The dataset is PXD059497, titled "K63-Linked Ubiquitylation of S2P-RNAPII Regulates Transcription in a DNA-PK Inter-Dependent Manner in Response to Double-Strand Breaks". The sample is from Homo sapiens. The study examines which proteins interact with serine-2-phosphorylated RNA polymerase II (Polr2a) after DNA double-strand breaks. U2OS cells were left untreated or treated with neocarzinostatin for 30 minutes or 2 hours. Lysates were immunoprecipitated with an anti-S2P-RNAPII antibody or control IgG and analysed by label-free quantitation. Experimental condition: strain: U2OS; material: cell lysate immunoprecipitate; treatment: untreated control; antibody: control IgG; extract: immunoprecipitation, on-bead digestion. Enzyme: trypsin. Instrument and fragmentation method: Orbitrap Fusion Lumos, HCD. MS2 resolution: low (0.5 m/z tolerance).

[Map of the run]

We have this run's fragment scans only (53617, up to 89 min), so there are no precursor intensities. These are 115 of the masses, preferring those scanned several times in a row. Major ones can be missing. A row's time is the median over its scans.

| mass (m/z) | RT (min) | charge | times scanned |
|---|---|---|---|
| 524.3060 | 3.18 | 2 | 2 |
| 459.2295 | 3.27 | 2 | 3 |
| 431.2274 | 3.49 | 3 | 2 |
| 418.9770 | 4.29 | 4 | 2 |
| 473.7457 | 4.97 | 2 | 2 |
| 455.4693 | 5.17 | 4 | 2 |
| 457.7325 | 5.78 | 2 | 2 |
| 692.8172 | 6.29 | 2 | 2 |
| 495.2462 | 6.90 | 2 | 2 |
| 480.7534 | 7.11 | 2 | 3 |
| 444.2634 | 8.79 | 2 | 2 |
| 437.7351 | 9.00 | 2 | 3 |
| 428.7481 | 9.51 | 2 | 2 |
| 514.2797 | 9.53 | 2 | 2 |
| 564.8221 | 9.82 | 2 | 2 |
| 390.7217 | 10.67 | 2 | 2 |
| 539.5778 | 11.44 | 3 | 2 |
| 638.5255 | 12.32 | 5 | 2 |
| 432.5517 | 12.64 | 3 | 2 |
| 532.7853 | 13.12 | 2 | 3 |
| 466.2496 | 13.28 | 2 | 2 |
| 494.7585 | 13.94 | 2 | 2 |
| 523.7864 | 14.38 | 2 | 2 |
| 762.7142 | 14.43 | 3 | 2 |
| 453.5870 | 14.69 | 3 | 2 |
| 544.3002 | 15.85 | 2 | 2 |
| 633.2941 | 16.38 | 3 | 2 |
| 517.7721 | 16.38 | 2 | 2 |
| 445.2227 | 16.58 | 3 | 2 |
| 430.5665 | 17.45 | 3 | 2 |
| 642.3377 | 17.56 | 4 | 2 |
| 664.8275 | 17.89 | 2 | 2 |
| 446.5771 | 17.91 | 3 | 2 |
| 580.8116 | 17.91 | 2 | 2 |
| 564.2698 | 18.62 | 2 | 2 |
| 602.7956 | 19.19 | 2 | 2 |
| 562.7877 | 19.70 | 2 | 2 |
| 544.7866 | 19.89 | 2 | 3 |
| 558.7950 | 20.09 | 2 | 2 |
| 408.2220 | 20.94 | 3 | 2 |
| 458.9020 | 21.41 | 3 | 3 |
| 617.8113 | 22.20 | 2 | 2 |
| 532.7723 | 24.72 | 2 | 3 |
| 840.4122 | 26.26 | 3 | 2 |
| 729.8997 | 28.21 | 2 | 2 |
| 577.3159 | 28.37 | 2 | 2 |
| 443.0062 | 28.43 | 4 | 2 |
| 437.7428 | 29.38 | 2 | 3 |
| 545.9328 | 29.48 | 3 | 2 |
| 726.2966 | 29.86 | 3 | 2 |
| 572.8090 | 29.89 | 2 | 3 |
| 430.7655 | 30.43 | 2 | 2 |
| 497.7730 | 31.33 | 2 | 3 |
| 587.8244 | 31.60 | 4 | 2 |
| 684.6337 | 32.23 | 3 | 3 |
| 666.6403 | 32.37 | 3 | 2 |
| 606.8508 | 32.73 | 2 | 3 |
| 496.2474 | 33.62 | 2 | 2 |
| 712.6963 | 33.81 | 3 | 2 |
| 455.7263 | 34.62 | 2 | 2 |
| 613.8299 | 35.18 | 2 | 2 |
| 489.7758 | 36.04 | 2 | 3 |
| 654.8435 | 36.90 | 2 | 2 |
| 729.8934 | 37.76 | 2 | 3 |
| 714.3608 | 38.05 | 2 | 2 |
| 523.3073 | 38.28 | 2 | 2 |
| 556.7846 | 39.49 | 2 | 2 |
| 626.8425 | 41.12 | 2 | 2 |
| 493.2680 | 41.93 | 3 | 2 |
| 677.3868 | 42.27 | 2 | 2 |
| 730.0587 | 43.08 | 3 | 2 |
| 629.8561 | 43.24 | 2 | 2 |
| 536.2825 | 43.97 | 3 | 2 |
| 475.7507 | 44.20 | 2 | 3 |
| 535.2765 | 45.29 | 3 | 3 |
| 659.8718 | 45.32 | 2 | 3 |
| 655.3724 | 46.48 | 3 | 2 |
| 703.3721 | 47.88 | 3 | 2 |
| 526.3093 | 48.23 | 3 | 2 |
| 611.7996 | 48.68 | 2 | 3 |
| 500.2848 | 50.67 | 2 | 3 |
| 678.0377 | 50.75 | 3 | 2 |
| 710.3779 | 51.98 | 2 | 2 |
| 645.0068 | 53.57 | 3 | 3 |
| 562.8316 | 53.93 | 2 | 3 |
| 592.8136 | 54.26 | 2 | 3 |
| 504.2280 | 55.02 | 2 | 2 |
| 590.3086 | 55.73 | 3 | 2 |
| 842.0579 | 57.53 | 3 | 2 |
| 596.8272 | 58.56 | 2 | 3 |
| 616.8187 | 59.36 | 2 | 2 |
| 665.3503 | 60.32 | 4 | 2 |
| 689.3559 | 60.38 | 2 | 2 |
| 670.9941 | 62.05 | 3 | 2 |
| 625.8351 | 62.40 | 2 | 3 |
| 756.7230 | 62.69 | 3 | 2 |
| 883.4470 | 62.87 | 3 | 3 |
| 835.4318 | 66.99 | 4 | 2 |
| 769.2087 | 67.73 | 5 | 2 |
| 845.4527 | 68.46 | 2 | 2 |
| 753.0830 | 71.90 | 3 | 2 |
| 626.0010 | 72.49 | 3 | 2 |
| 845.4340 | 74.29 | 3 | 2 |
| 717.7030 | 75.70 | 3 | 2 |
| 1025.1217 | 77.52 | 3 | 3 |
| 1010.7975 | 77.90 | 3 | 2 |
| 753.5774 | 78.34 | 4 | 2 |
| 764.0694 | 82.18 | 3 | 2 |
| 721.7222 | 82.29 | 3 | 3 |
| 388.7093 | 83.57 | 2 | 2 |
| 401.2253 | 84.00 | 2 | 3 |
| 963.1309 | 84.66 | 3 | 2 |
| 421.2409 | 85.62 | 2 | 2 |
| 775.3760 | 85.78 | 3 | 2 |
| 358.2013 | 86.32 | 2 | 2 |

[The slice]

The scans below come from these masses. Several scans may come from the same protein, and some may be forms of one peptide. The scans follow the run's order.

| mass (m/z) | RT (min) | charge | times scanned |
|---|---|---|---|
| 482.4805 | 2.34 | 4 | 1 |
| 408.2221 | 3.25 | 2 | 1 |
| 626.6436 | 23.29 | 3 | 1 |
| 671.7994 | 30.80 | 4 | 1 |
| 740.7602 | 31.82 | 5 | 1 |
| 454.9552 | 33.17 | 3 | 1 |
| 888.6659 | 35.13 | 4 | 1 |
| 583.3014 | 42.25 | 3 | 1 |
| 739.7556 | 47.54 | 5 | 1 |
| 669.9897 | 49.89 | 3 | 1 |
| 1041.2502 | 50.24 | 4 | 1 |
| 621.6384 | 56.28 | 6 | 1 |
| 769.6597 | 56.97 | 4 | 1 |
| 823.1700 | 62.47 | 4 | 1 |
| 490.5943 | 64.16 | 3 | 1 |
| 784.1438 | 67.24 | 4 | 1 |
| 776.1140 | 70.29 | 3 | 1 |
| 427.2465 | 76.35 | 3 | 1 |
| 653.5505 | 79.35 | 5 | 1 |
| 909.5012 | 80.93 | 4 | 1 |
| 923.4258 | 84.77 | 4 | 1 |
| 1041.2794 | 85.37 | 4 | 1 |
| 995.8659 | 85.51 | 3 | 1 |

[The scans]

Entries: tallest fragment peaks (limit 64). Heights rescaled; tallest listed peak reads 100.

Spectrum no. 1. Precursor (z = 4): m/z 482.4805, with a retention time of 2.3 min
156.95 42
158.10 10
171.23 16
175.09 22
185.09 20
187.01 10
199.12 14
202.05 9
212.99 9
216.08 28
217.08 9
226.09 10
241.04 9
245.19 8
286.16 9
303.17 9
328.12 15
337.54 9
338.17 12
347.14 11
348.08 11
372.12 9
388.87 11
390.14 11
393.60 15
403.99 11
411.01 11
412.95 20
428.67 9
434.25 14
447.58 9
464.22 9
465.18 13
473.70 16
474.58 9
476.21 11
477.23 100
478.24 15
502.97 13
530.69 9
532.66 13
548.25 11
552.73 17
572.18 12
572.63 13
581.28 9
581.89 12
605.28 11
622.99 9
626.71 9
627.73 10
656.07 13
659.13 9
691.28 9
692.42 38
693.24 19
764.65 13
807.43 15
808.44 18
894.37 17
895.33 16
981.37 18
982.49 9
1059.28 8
Peptide candidates:
* LASKEESSNSSDSKSQSR	99%
Explained peaks: 477.23 = y4 | 156.95 = a2 or y1-H2O | 692.42 = y6 | 175.09 = y1 | 185.09 = b2 | 693.24 = y6 13C | 981.37 = y9 | 894.37 = y8 | 473.70 = b9(2+) | 478.24 = y4 13C | 807.43 = y7 | 605.28 = y5 | 548.25 = y10(2+) | 390.14 = y3 | 982.49 = y9 13C | 303.17 = y5(2+)

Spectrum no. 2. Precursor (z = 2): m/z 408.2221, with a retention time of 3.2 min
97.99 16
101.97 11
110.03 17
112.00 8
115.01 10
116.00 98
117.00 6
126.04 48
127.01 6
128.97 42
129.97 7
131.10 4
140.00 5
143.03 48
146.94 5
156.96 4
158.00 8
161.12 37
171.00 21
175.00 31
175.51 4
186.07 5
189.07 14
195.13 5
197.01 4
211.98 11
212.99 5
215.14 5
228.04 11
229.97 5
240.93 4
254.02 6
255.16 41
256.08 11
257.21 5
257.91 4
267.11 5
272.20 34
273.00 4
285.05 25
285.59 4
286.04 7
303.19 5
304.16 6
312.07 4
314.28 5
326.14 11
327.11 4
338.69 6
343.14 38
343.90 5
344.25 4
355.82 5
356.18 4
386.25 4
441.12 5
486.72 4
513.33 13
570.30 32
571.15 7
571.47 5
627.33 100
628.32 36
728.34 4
Peptide candidates:
* SSPSPGKR	50%
Explained peaks: 272.20 = b3 | 175.00 = b2 or y1 | 285.05 = y2-H2O | 513.33 = b6 | 254.02 = b3-H2O | 303.19 = y2 | 728.34 = y7

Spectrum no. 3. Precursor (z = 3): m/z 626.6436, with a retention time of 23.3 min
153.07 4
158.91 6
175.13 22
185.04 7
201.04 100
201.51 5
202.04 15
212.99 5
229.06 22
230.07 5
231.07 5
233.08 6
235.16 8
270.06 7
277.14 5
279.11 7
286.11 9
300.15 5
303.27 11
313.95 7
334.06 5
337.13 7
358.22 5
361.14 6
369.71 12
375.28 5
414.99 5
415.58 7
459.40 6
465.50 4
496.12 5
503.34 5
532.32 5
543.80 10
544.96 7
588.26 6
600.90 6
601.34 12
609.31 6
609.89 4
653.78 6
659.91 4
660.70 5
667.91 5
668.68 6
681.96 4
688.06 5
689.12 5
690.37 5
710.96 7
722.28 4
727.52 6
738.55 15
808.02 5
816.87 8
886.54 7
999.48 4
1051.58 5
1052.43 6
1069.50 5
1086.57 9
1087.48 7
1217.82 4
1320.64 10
Peptide candidates:
* DIETTTMSNFHAQVKR	99%
Explained peaks: 201.04 = a2 | 229.06 = b2 | 175.13 = y1 | 738.55 = y6 | 601.34 = y5 | 369.71 = y6(2+) | 303.27 = y2 | 543.80 = y9(2+) | 1086.57 = y9 | 286.11 = y2-NH3 | 816.87 = y14-NH3(2+) or y14-H2O(2+) | 1087.48 = y9 13C | 609.31 = y10(2+) | 1069.50 = y9-NH3 | 358.22 = b3 | 999.48 = y8 | 659.91 = y11(2+)

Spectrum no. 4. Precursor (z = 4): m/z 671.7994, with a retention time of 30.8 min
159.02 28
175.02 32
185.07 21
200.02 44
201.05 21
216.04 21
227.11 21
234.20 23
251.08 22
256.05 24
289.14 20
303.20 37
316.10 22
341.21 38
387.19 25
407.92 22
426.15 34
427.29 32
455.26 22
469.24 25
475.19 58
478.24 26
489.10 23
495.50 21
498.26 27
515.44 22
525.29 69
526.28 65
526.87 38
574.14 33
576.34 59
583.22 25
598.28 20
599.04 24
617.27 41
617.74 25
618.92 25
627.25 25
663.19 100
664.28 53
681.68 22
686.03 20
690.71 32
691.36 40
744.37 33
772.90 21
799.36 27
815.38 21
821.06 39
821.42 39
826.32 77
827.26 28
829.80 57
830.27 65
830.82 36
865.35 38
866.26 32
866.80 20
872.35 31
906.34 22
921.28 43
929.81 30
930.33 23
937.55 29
Peptide candidates:
* YDGRGHLHDLSEYDAEYSTWNR	99%
Explained peaks: 663.19 = y5 | 826.32 = y6 | 830.27 = b14(2+) | 576.34 = y4 | 475.19 = y3 | 664.28 = y5 13C | 865.35 = b15(2+) | 690.71 = b12(2+) | 175.02 = y1 | 929.81 = b16(2+) | 159.02 = imm W | 827.26 = y6 13C | 799.36 = b7 | 478.24 = y7(2+) | 251.08 = a2 | 515.44 = b13(3+) | 289.14 = y2

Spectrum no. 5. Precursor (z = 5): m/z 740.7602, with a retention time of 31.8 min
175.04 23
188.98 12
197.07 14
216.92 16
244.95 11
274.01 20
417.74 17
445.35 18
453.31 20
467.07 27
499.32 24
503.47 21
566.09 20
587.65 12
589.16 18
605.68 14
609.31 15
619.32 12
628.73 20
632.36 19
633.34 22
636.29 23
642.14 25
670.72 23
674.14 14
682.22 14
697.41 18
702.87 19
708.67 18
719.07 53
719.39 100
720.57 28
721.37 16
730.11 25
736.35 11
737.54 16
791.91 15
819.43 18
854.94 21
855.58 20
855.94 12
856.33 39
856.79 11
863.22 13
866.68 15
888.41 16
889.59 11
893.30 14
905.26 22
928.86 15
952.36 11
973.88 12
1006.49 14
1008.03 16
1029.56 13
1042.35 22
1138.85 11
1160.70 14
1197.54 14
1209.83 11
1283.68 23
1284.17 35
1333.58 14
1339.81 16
Peptide candidates:
* KTQQLHPVLQKPSVFGNDSDDDDETSVSESLQR	90%
Explained peaks: 719.39 = y6 | 720.57 = y6 13C | 175.04 = y1 | 905.26 = y8 | 503.47 = y4 | 453.31 = y8(2+) | 632.36 = y5 | 888.41 = y8-NH3 | 866.68 = b15(2+) | 1006.49 = y9 | 587.65 = b10(2+) | 736.35 = b6 | 952.36 = b17(2+) | 889.59 = y8-NH3 13C

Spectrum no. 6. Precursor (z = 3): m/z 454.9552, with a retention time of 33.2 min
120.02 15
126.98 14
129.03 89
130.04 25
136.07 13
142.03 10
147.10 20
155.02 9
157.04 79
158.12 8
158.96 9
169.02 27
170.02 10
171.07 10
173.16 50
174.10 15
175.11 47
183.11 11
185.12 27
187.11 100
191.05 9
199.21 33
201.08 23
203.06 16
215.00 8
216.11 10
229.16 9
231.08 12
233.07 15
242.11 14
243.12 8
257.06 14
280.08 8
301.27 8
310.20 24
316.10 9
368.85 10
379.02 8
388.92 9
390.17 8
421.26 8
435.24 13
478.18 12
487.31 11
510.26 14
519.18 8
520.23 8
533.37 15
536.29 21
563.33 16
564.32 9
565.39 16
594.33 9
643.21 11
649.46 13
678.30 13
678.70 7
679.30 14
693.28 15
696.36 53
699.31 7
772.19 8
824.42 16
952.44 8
Peptide candidates:
* ALLLKKWSLYK	99%
Explained peaks: 129.03 = y1-H2O | 157.04 = a2 | 696.36 = y5 | 185.12 = b2 | 310.20 = y2 | 147.10 = y1 | 824.42 = y6 | 533.37 = y8(2+) | 679.30 = y5-NH3 | 510.26 = y4 | 649.46 = b6-H2O | 136.07 = imm Y | 158.96 = imm W | 280.08 = b3-H2O

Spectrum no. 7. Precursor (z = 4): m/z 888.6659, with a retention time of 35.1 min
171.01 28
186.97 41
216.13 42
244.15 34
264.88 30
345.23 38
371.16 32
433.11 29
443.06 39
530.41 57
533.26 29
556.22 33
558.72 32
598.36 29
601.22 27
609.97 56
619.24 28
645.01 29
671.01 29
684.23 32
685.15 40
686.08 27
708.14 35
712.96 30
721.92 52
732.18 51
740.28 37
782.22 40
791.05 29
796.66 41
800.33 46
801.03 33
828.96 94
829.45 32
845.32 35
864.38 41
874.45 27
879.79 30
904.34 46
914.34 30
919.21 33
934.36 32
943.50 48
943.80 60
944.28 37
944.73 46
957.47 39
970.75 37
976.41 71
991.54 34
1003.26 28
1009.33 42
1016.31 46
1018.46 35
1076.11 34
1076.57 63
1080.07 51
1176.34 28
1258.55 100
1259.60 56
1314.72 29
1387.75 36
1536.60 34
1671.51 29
Peptide candidates:
* ASGKVDPTYGLESSC[Carbamidomethyl]IAGTGPDEPEKLEGAEEEK at M+1	90%
Explained peaks: 1258.55 = y11 | 828.96 = y15(2+) | 976.41 = b10 or b20(2+) | 943.80 = y18(2+) | 609.97 = b12(2+) | 1259.60 = y11 13C | 1080.07 = y20(2+) | 800.33 = y14(2+) | 904.34 = y8 | 216.13 = b3 | 443.06 = b5 | 1387.75 = y12

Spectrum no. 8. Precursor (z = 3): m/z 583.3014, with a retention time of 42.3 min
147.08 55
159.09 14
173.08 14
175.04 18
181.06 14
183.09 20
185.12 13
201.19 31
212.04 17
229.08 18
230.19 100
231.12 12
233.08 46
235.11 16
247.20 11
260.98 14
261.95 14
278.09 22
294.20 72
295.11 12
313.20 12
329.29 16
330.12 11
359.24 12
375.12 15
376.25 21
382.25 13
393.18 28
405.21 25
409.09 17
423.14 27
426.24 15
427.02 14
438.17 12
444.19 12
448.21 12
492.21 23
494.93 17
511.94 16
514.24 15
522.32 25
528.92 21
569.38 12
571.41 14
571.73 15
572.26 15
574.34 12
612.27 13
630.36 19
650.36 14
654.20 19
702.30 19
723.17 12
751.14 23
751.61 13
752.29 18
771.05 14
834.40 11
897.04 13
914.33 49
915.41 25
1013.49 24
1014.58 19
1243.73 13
Peptide candidates:
* YNDITKVYTQVEFK	99%
Explained peaks: 294.20 = y2 | 147.08 = y1 | 914.33 = y7 | 393.18 = b3 | 423.14 = y3 | 915.41 = y7 13C | 522.32 = y4 | 405.21 = y3-H2O | 1013.49 = y8 | 278.09 = b2 | 1014.58 = y8 13C | 375.12 = b3-H2O | 571.73 = y9(2+) | 650.36 = y5 | 260.98 = b2-NH3 | 834.40 = b7

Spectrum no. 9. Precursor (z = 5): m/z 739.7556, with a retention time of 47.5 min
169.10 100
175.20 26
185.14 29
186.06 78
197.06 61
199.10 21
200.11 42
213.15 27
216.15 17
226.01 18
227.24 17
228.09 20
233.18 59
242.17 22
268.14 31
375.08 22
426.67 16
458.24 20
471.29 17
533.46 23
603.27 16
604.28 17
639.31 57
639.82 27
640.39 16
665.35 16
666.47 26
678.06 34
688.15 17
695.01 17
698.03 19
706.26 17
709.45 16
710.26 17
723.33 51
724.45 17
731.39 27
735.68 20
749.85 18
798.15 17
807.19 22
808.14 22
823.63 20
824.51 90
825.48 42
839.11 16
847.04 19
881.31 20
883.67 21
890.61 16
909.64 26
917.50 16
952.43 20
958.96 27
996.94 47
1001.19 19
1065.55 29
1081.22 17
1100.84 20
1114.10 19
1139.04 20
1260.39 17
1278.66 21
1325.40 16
Peptide candidates:
* GQPVAPYNTTQFLMDDHDQEEPDLKTGLYSKR at M+1	90%
Explained peaks: 169.10 = b2-NH3 | 824.51 = y7 | 186.06 = b2 | 639.31 = y16(3+) or y11(2+) | 723.33 = y6 | 825.48 = y7 13C | 678.06 = y17(3+) | 1065.55 = y9 | 175.20 = y1 | 666.47 = y5 | 533.46 = y9(2+) or b6-NH3 | 1139.04 = y19(2+) | 952.43 = y8 | 724.45 = y6 13C

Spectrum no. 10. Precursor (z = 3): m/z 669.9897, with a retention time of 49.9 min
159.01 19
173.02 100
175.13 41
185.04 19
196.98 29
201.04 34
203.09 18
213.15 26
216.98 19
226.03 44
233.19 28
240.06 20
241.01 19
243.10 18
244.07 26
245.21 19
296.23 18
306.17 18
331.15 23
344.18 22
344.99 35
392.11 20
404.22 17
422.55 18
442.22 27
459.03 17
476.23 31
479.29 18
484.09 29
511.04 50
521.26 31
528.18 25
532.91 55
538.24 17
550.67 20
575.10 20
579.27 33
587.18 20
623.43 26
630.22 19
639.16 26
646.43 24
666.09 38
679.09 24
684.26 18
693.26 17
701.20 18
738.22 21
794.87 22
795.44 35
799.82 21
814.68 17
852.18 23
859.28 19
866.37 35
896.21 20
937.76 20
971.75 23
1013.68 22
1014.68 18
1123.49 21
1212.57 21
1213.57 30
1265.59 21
Peptide candidates:
* TAMTDKFAQFDEYQLAK at M+1	99%
Explained peaks: 173.02 = b2 | 866.37 = y7 or b8 | 795.44 = b7 | 201.04 = y2-NH3 | 442.22 = y4-NH3 | 331.15 = y3 | 1212.57 = y10 | 1123.49 = b10-H2O or y9-H2O | 630.22 = b6-H2O or y16-H2O(3+) | 684.26 = b12-H2O(2+) | 459.03 = y4 | 693.26 = b12(2+)

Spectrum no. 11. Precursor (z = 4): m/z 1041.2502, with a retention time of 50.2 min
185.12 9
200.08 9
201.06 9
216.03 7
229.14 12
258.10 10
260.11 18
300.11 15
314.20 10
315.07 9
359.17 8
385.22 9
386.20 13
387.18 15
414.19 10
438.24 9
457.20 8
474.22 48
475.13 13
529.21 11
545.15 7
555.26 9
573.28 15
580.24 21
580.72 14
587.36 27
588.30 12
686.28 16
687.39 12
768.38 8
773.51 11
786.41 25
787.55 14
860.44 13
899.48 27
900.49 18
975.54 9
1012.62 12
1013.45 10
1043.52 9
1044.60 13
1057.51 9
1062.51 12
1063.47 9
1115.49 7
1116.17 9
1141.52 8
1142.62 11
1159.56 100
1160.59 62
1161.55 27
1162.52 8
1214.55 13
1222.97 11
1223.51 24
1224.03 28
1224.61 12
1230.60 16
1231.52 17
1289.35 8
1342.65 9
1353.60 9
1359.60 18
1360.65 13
Peptide candidates:
* VSKVDTGVILEEGELKDDGEDSEMQVEAPSDSSVIAQQK	99%
Explained peaks: 1159.56 = y11 | 1160.59 = y11 13C | 474.22 = y4 | 899.48 = b9 | 587.36 = y5 | 786.41 = b8 | 1223.51 = b23(2+) | 580.24 = y11(2+) | 1359.60 = y13 | 900.49 = b9 13C | 1230.60 = y12 | 686.28 = y6 | 387.18 = y7(2+) | 787.55 = b8 13C | 475.13 = y4 13C | 860.44 = y8 | 386.20 = y3-NH3 or a4 | 1360.65 = y13 13C | 588.30 = y5 13C | 1012.62 = b10 | 1062.51 = y10 | 529.21 = b5 | 773.51 = y7 | 414.19 = b4 | 258.10 = y2-NH3 | 1342.65 = y13-NH3 | 1063.47 = y10 13C | 385.22 = y3-H2O | 1353.60 = y25(2+) | 1057.51 = b20(2+) | 975.54 = y9 | 457.20 = y4-NH3 | 768.38 = b8-H2O | 1115.49 = b21(2+)

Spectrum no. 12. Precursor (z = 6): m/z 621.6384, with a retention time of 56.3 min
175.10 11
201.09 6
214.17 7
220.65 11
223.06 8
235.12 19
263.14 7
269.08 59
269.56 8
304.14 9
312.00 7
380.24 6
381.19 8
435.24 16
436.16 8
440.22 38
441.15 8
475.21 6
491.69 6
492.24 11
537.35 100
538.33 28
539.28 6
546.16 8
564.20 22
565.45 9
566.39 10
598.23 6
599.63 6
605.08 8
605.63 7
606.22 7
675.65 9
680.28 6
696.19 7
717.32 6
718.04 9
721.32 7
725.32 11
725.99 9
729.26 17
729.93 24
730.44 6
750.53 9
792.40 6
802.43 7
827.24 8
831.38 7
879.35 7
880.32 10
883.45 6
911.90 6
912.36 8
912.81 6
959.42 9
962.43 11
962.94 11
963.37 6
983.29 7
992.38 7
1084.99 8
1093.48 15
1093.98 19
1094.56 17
Peptide candidates:
* QLIHIEHQPNGGASVIHAYSNELSHLSPMEMER	90%
Explained peaks: 440.22 = y7(2+) | 729.93 = y12(2+) | 564.20 = y4 | 435.24 = y3 | 492.24 = b4 | 175.10 = y1 | 304.14 = y2 | 565.45 = y9(2+) | 546.16 = y4-H2O | 879.35 = y7 | 992.38 = y8 | 214.17 = a2 | 717.32 = b6-NH3 | 792.40 = y6 | 475.21 = b4-NH3

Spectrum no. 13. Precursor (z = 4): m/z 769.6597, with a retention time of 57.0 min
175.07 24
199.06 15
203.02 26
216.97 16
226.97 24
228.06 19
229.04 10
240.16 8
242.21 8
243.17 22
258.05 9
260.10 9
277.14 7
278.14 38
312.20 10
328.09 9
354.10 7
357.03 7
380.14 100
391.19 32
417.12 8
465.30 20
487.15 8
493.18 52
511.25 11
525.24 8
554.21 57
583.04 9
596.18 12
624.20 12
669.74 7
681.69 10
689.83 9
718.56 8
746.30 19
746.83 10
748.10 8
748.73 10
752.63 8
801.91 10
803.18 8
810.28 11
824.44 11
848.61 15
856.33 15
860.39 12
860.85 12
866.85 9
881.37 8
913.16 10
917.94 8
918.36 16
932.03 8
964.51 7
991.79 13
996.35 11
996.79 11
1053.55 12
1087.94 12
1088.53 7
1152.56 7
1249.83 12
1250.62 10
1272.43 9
Peptide candidates:
* AMLEAQQEALEELQLESPKLHAEAIKR	99%
Explained peaks: 203.02 = b2 | 175.07 = y1 | 746.30 = y13(2+) | 1249.83 = y11 | 1087.94 = y19(2+) | 996.35 = y17(2+) or y26-H2O(3+) | 824.44 = y7 | 810.28 = y14(2+) | 689.83 = y12(2+) | 866.85 = y15(2+) | 487.15 = y4 | 417.12 = a4 | 932.03 = y16(2+) | 1152.56 = y20(2+)

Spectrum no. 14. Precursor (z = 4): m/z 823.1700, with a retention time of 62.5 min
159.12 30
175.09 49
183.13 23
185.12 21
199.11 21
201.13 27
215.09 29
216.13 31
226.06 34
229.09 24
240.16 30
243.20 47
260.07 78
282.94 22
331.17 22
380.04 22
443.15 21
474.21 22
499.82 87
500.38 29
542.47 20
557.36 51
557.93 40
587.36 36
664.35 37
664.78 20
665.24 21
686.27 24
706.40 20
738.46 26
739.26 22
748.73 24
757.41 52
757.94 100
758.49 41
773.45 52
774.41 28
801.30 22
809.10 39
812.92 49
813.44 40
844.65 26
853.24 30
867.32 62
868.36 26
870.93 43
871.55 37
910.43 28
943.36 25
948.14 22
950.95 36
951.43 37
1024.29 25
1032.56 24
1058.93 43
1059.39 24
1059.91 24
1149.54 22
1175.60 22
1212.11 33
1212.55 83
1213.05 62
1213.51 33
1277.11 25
Peptide candidates:
* MQLDLHEPPLSQC[Carbamidomethyl]VQWVDDAKLNQLRR	99%
Explained peaks: 499.82 = y8(2+) | 1212.55 = y20(2+) | 260.07 = b2 | 867.32 = b7 | 757.41 = y12(2+) | 557.36 = y9(2+) | 175.09 = y1 | 1058.93 = y17(2+) | 870.93 = y14(2+) | 664.35 = y11(2+) | 951.43 = y15(2+) | 159.12 = imm W | 738.46 = b6 | 868.36 = b7 13C | 1277.11 = y21(2+) | 686.27 = y5 | 331.17 = y2 | 706.40 = y17(3+)

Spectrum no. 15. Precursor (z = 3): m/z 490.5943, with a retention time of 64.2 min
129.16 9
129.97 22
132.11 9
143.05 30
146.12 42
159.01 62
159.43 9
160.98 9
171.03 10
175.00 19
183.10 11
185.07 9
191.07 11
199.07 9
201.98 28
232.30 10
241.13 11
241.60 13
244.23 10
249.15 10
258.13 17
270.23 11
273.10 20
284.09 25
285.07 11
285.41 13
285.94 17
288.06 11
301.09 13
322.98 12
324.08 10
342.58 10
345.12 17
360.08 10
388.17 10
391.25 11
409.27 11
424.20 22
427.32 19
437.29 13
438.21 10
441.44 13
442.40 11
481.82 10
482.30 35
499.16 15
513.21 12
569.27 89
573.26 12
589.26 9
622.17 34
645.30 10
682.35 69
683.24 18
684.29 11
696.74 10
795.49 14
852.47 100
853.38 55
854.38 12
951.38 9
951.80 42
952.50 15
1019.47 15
Peptide candidates:
* MSNWVGILSHGLR	99%
Explained peaks: 852.47 = y8 | 569.27 = y5 | 682.35 = y6 | 159.01 = imm W | 853.38 = y8 13C | 482.30 = y4 | 175.00 = y1 | 683.24 = y6 13C | 345.12 = y3 | 795.49 = y7 | 241.60 = y4(2+) | 288.06 = y2 | 191.07 = a2

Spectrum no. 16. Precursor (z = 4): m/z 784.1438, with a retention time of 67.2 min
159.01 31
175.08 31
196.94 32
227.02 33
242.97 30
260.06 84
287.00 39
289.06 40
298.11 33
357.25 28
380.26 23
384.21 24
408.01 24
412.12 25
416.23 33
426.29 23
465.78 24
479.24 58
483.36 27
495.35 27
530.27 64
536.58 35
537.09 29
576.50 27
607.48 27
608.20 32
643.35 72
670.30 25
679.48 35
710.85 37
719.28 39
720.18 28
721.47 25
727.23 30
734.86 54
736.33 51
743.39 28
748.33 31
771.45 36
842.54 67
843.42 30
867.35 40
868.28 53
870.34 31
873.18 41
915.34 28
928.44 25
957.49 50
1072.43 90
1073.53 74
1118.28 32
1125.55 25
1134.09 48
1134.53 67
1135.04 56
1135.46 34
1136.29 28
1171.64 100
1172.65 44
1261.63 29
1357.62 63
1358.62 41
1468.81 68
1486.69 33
Against scan 14, the neutral mass is about 156.10 Da lighter. The peaks in common include scan 14's b2, b7 and y1. Moved by the same mass, divided by the ion's charge: that scan's y5 to 530.27 (y4 here), y9(2+) to 479.24 (y8(2+) here), y12(2+) to 679.48 (y11(2+) here), y15(2+) to 873.18 (y14(2+) here), y20(2+) to 1134.53 (y19(2+) here).
Peptide candidates:
* MQLDLHEPPLSQC[Carbamidomethyl]VQWVDDAKLNQLR	99%
Explained peaks: 1171.64 = y10 | 1072.43 = y9 | 260.06 = b2 | 1073.53 = y9 13C | 643.35 = y5 | 1134.53 = y19(2+) | 842.54 = y7 | 530.27 = y4 | 1357.62 = y11 | 479.24 = y8(2+) | 957.49 = y8 | 1172.65 = y10 13C | 1358.62 = y11 13C | 873.18 = y14(2+) | 867.35 = b7 | 771.45 = y6 | 679.48 = y11(2+) | 416.23 = y3 | 159.01 = imm W | 175.08 = y1 | 843.42 = y7 13C | 537.09 = y9(2+) | 1261.63 = b11 | 743.39 = y12(2+) | 928.44 = y15-NH3(2+) or y15-H2O(2+) | 1125.55 = y19-NH3(2+) or y19-H2O(2+)

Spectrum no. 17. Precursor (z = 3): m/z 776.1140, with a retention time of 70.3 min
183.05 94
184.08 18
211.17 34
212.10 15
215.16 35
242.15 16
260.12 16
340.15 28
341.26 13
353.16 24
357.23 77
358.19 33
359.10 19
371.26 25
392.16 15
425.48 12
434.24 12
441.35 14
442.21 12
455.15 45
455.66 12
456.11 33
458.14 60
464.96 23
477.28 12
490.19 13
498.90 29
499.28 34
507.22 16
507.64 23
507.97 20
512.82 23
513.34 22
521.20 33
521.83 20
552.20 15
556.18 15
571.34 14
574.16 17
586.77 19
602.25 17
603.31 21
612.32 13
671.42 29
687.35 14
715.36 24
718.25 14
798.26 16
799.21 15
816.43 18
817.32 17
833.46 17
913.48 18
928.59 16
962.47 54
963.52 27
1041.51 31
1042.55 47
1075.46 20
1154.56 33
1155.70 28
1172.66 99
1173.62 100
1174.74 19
Peptide candidates:
* KLEKATQELIPIEDFITPLK	99%
Explained peaks: 1172.66 = y10 | 357.23 = y3 | 458.14 = y4 | 962.47 = y8 | 499.28 = b4 | 521.20 = b9(2+) | 1154.56 = b10 | 1041.51 = b9 | 498.90 = b13(3+) | 671.42 = b6 | 340.15 = y3-NH3 | 1155.70 = b10 13C | 963.52 = y8 13C | 371.26 = b3 | 353.16 = b3-H2O | 464.96 = b8(2+) | 1075.46 = y9 | 586.77 = y10(2+) | 816.43 = y7-NH3 | 833.46 = y7 | 260.12 = y2 | 242.15 = b2 | 928.59 = b8 | 571.34 = y5

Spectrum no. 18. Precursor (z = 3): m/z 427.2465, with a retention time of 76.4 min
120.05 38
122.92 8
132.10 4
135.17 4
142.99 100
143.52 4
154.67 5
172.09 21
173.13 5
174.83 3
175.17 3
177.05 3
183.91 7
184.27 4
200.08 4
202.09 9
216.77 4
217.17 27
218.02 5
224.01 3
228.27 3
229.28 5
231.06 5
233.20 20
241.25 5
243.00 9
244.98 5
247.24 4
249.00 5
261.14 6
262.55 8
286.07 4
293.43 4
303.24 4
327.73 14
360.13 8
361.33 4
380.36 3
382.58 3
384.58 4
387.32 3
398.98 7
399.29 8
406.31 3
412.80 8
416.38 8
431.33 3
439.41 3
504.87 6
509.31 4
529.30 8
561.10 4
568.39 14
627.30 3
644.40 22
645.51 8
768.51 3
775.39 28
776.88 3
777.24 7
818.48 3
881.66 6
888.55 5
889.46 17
Peptide candidates:
* MIFLMDLLKR	99%
Explained peaks: 120.05 = imm F | 775.39 = y6 | 217.17 = a2 | 644.40 = y5 | 529.30 = y4 | 645.51 = y5 13C | 416.38 = y3 | 888.55 = y7 | 303.24 = y2 | 175.17 = y1

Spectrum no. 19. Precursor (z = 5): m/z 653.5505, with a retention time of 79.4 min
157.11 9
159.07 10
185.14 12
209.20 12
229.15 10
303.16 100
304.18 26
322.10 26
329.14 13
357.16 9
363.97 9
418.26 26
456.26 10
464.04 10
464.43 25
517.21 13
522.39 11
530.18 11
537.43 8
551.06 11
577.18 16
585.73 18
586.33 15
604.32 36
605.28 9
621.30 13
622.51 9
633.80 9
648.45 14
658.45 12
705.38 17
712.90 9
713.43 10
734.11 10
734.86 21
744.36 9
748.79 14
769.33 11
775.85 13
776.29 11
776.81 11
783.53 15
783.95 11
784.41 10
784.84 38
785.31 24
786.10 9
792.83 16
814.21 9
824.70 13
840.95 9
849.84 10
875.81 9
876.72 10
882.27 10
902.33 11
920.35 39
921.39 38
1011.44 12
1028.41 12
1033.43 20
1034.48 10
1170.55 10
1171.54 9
Peptide candidates:
* QSAEKLIEEKGAVEALAAALAHISGATSVDQR	99%
Explained peaks: 303.16 = y2 | 920.35 = y9 | 784.84 = y16(2+) | 604.32 = y5 | 418.26 = y3 | 1033.43 = y10 | 585.73 = y11(2+) | 705.38 = y6 | 621.30 = y12(2+) | 329.14 = b6(2+) | 517.21 = y4 | 1011.44 = b9-NH3 | 776.29 = y7 | 1170.55 = y11 | 713.43 = y14(2+) | 1034.48 = y10 13C | 876.72 = y18(2+) | 1171.54 = y11 13C | 840.95 = y17(2+) | 605.28 = y5 13C | 157.11 = y1-H2O

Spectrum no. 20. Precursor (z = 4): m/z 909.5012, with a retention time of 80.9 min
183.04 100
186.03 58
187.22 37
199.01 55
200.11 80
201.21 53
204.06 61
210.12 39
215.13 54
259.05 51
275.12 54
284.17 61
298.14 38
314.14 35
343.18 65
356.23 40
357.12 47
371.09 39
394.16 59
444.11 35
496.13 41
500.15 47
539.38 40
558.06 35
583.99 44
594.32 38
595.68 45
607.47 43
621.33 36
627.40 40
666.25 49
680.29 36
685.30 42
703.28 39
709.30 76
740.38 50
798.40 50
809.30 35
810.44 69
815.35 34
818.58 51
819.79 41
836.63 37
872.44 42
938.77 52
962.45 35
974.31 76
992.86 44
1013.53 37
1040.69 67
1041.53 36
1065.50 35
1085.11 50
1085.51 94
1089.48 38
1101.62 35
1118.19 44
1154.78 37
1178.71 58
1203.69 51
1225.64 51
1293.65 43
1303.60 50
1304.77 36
Peptide candidates:
* LKNTGLLLLSEVALGQC[Carbamidomethyl]NELLEANPKAEGLLQGK at M+1	70%
* LKNTGLLLLSEVALGQC[Carbamidomethyl]N[Deamidated]ELLEANPKAEGLLQGK	15%
The extra dalton could be deamidation or an isotope peak.
Explained peaks (best match): 1085.51 = y20(2+) | 1040.69 = y10 | 204.06 = y2 | 186.03 = y2-H2O | 1225.64 = y12 | 740.38 = b7 | 992.86 = y18(2+) | 627.40 = b6 | 356.23 = b3 | 1154.78 = y11 | 1041.53 = y10 13C | 314.14 = y3-H2O or b6(2+) | 558.06 = y5 | 815.35 = y8

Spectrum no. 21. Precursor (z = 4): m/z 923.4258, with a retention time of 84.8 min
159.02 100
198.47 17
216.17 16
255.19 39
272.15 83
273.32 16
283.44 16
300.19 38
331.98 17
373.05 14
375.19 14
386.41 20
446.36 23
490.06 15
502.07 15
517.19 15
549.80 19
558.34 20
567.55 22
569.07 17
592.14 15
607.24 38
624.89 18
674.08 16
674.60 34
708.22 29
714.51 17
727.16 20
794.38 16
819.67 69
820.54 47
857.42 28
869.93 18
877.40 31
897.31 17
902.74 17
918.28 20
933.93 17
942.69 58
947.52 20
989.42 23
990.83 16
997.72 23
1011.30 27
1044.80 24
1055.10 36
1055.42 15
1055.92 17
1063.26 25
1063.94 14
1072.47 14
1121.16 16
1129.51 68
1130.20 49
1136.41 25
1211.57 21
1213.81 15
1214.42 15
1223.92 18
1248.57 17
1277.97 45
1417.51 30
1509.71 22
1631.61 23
Peptide candidates:
* WILDTDIFNEWMNEEDYEVDEN[Deamidated]RKPVSFR	25%
* WILDTDIFNEWMNEEDYEVDENRKPVSFR[Deamidated]	10%
Positional isomers that this scan does not fully resolve.
Explained peaks (best match): 159.02 = imm W | 272.15 = a2 | 1129.51 = y18(2+) | 942.69 = y15(2+) | 300.19 = b2 | 1055.10 = y25(3+) or y17-H2O(2+) | 674.60 = y11(2+) | 1417.51 = y22(2+) | 857.42 = b7 | 567.55 = y9(2+) | 1248.57 = y10 | 1063.94 = y17(2+)

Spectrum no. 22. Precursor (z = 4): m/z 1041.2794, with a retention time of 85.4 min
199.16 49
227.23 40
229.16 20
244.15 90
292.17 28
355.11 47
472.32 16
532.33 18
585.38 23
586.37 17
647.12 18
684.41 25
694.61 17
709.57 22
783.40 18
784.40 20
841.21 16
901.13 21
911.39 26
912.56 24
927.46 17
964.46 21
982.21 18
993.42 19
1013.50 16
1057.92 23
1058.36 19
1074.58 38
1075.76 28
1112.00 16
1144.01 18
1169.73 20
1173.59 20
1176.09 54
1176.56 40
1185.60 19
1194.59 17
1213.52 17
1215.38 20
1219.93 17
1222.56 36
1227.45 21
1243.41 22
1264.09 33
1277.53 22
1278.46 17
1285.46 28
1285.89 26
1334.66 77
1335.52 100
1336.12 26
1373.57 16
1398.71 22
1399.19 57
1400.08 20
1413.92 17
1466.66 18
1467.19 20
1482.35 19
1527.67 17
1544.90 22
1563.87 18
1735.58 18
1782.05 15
Peptide candidates:
* ILVLDDTNHERERLEQLFEMADQYQYQVVLVEPK at M+1	70%
* ILVLDDTN[Deamidated]HERERLEQLFEMADQYQYQVVLVEPK	10%
Explained peaks (best match): 244.15 = y2 | 1334.66 = b22(2+) | 1176.09 = b19(2+) | 199.16 = a2 | 227.23 = b2 | 1074.58 = y9 | 1264.09 = b31(3+) | 1075.76 = y9 13C | 1285.46 = y21(2+) | 911.39 = y8 | 684.41 = y6 | 585.38 = y5 | 1398.71 = b23(2+) | 784.40 = b19(3+) | 1185.60 = y10-NH3 | 783.40 = y7 | 1112.00 = b18(2+) | 472.32 = y4

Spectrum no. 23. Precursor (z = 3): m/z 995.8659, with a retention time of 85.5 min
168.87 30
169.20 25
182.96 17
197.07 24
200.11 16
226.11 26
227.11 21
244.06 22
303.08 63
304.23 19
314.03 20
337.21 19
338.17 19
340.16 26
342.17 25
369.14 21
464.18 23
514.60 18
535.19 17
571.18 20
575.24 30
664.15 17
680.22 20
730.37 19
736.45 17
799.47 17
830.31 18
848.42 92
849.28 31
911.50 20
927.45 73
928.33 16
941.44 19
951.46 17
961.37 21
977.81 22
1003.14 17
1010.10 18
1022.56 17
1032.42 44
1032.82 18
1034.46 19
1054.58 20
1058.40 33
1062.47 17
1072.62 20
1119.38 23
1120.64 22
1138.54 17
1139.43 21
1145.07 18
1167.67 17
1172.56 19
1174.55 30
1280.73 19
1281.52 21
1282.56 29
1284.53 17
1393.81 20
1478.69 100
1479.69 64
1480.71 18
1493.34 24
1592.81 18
Peptide candidates:
* MKSLGPDVPELIILPVYSALPSEMQTR at M+1	90%
Explained peaks: 1478.69 = y13 | 848.42 = y7 | 1479.69 = y13 13C | 1032.42 = y9 | 849.28 = y7 13C | 1282.56 = y11 | 1119.38 = y10 | 961.37 = y8 | 1393.81 = b13 | 1054.58 = b10 | 1280.73 = b12 | 830.31 = y7-H2O | 1167.67 = b11 | 664.15 = y5 | 535.19 = y4

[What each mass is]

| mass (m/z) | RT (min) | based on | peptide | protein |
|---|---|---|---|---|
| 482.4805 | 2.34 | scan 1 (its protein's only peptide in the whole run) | LASKEESSNSSDSKSQSR | NEMF (rests on one peptide) |
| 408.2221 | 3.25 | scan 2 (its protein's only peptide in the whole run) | SSPSPGKR (only a guess) | UBE2H, if the peptide is right (rests on one peptide) |
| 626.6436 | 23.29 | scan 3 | DIETTTMSNFHAQVKR | RSBN1L |
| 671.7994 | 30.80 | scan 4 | YDGRGHLHDLSEYDAEYSTWNR | SFSWAP |
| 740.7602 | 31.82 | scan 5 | KTQQLHPVLQKPSVFGNDSDDDDETSVSESLQR | NSRP1 |
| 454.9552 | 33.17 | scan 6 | ALLLKKWSLYK | MRPL40 |
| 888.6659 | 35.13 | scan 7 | ASGKVDPTYGLESSC[Carbamidomethyl]IAGTGPDEPEKLEGAEEEK at M+1 | SMARCC1 |
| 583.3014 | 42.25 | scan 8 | YNDITKVYTQVEFK | MRPL40 |
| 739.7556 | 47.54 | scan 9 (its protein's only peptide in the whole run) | GQPVAPYNTTQFLMDDHDQEEPDLKTGLYSKR at M+1 | HEXIM1 (rests on one peptide) |
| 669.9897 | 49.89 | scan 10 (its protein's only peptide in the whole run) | TAMTDKFAQFDEYQLAK at M+1 | TEP1 (rests on one peptide) |
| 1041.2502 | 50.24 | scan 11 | VSKVDTGVILEEGELKDDGEDSEMQVEAPSDSSVIAQQK | CPSF2 |
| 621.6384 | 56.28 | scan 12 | QLIHIEHQPNGGASVIHAYSNELSHLSPMEMER | RSBN1L |
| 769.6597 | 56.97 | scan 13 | AMLEAQQEALEELQLESPKLHAEAIKR | MRPL40 |
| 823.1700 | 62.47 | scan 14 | MQLDLHEPPLSQC[Carbamidomethyl]VQWVDDAKLNQLRR | RSBN1L |
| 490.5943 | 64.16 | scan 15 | MSNWVGILSHGLR | PARP2 |
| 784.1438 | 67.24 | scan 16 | MQLDLHEPPLSQC[Carbamidomethyl]VQWVDDAKLNQLR | RSBN1L |
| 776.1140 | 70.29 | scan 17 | KLEKATQELIPIEDFITPLK | MRPL40 |
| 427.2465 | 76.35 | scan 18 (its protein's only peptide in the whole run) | MIFLMDLLKR | ERCC6L (rests on one peptide) |
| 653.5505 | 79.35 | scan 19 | QSAEKLIEEKGAVEALAAALAHISGATSVDQR | DDX21 |
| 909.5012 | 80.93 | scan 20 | LKNTGLLLLSEVALGQC[Carbamidomethyl]NELLEANPKAEGLLQGK at M+1 (uncertain) | PARP2 |
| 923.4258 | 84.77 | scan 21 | WILDTDIFNEWMNEEDYEVDEN[Deamidated]RKPVSFR (only a guess) | SMARCC1, if the peptide is right |
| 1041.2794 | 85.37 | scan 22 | ILVLDDTNHERERLEQLFEMADQYQYQVVLVEPK at M+1 (uncertain) | CNP, if the peptide is right |
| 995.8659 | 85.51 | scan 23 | MKSLGPDVPELIILPVYSALPSEMQTR at M+1 | DHX8 |

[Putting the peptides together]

- Scans 3, 12, 14 and 16: 4 peptides of Lysine-specific demethylase RSBN1L (RSBN1L, Q6PCB5). These scans cover residues 347-379, 436-451 and 623-649 of its 846 residues.
- Scans 6, 8, 13 and 17: 4 peptides of Large ribosomal subunit protein mL40 (MRPL40, Q9NQ50). These scans cover residues 74-93, 115-125, 138-164 and 192-205 of its 206 residues.
- Scans 15 and 20: 2 peptides of Poly [ADP-ribose] polymerase 2 (PARP2, Q9UGN5). These scans cover residues 432-444 and 479-512 of its 583 residues.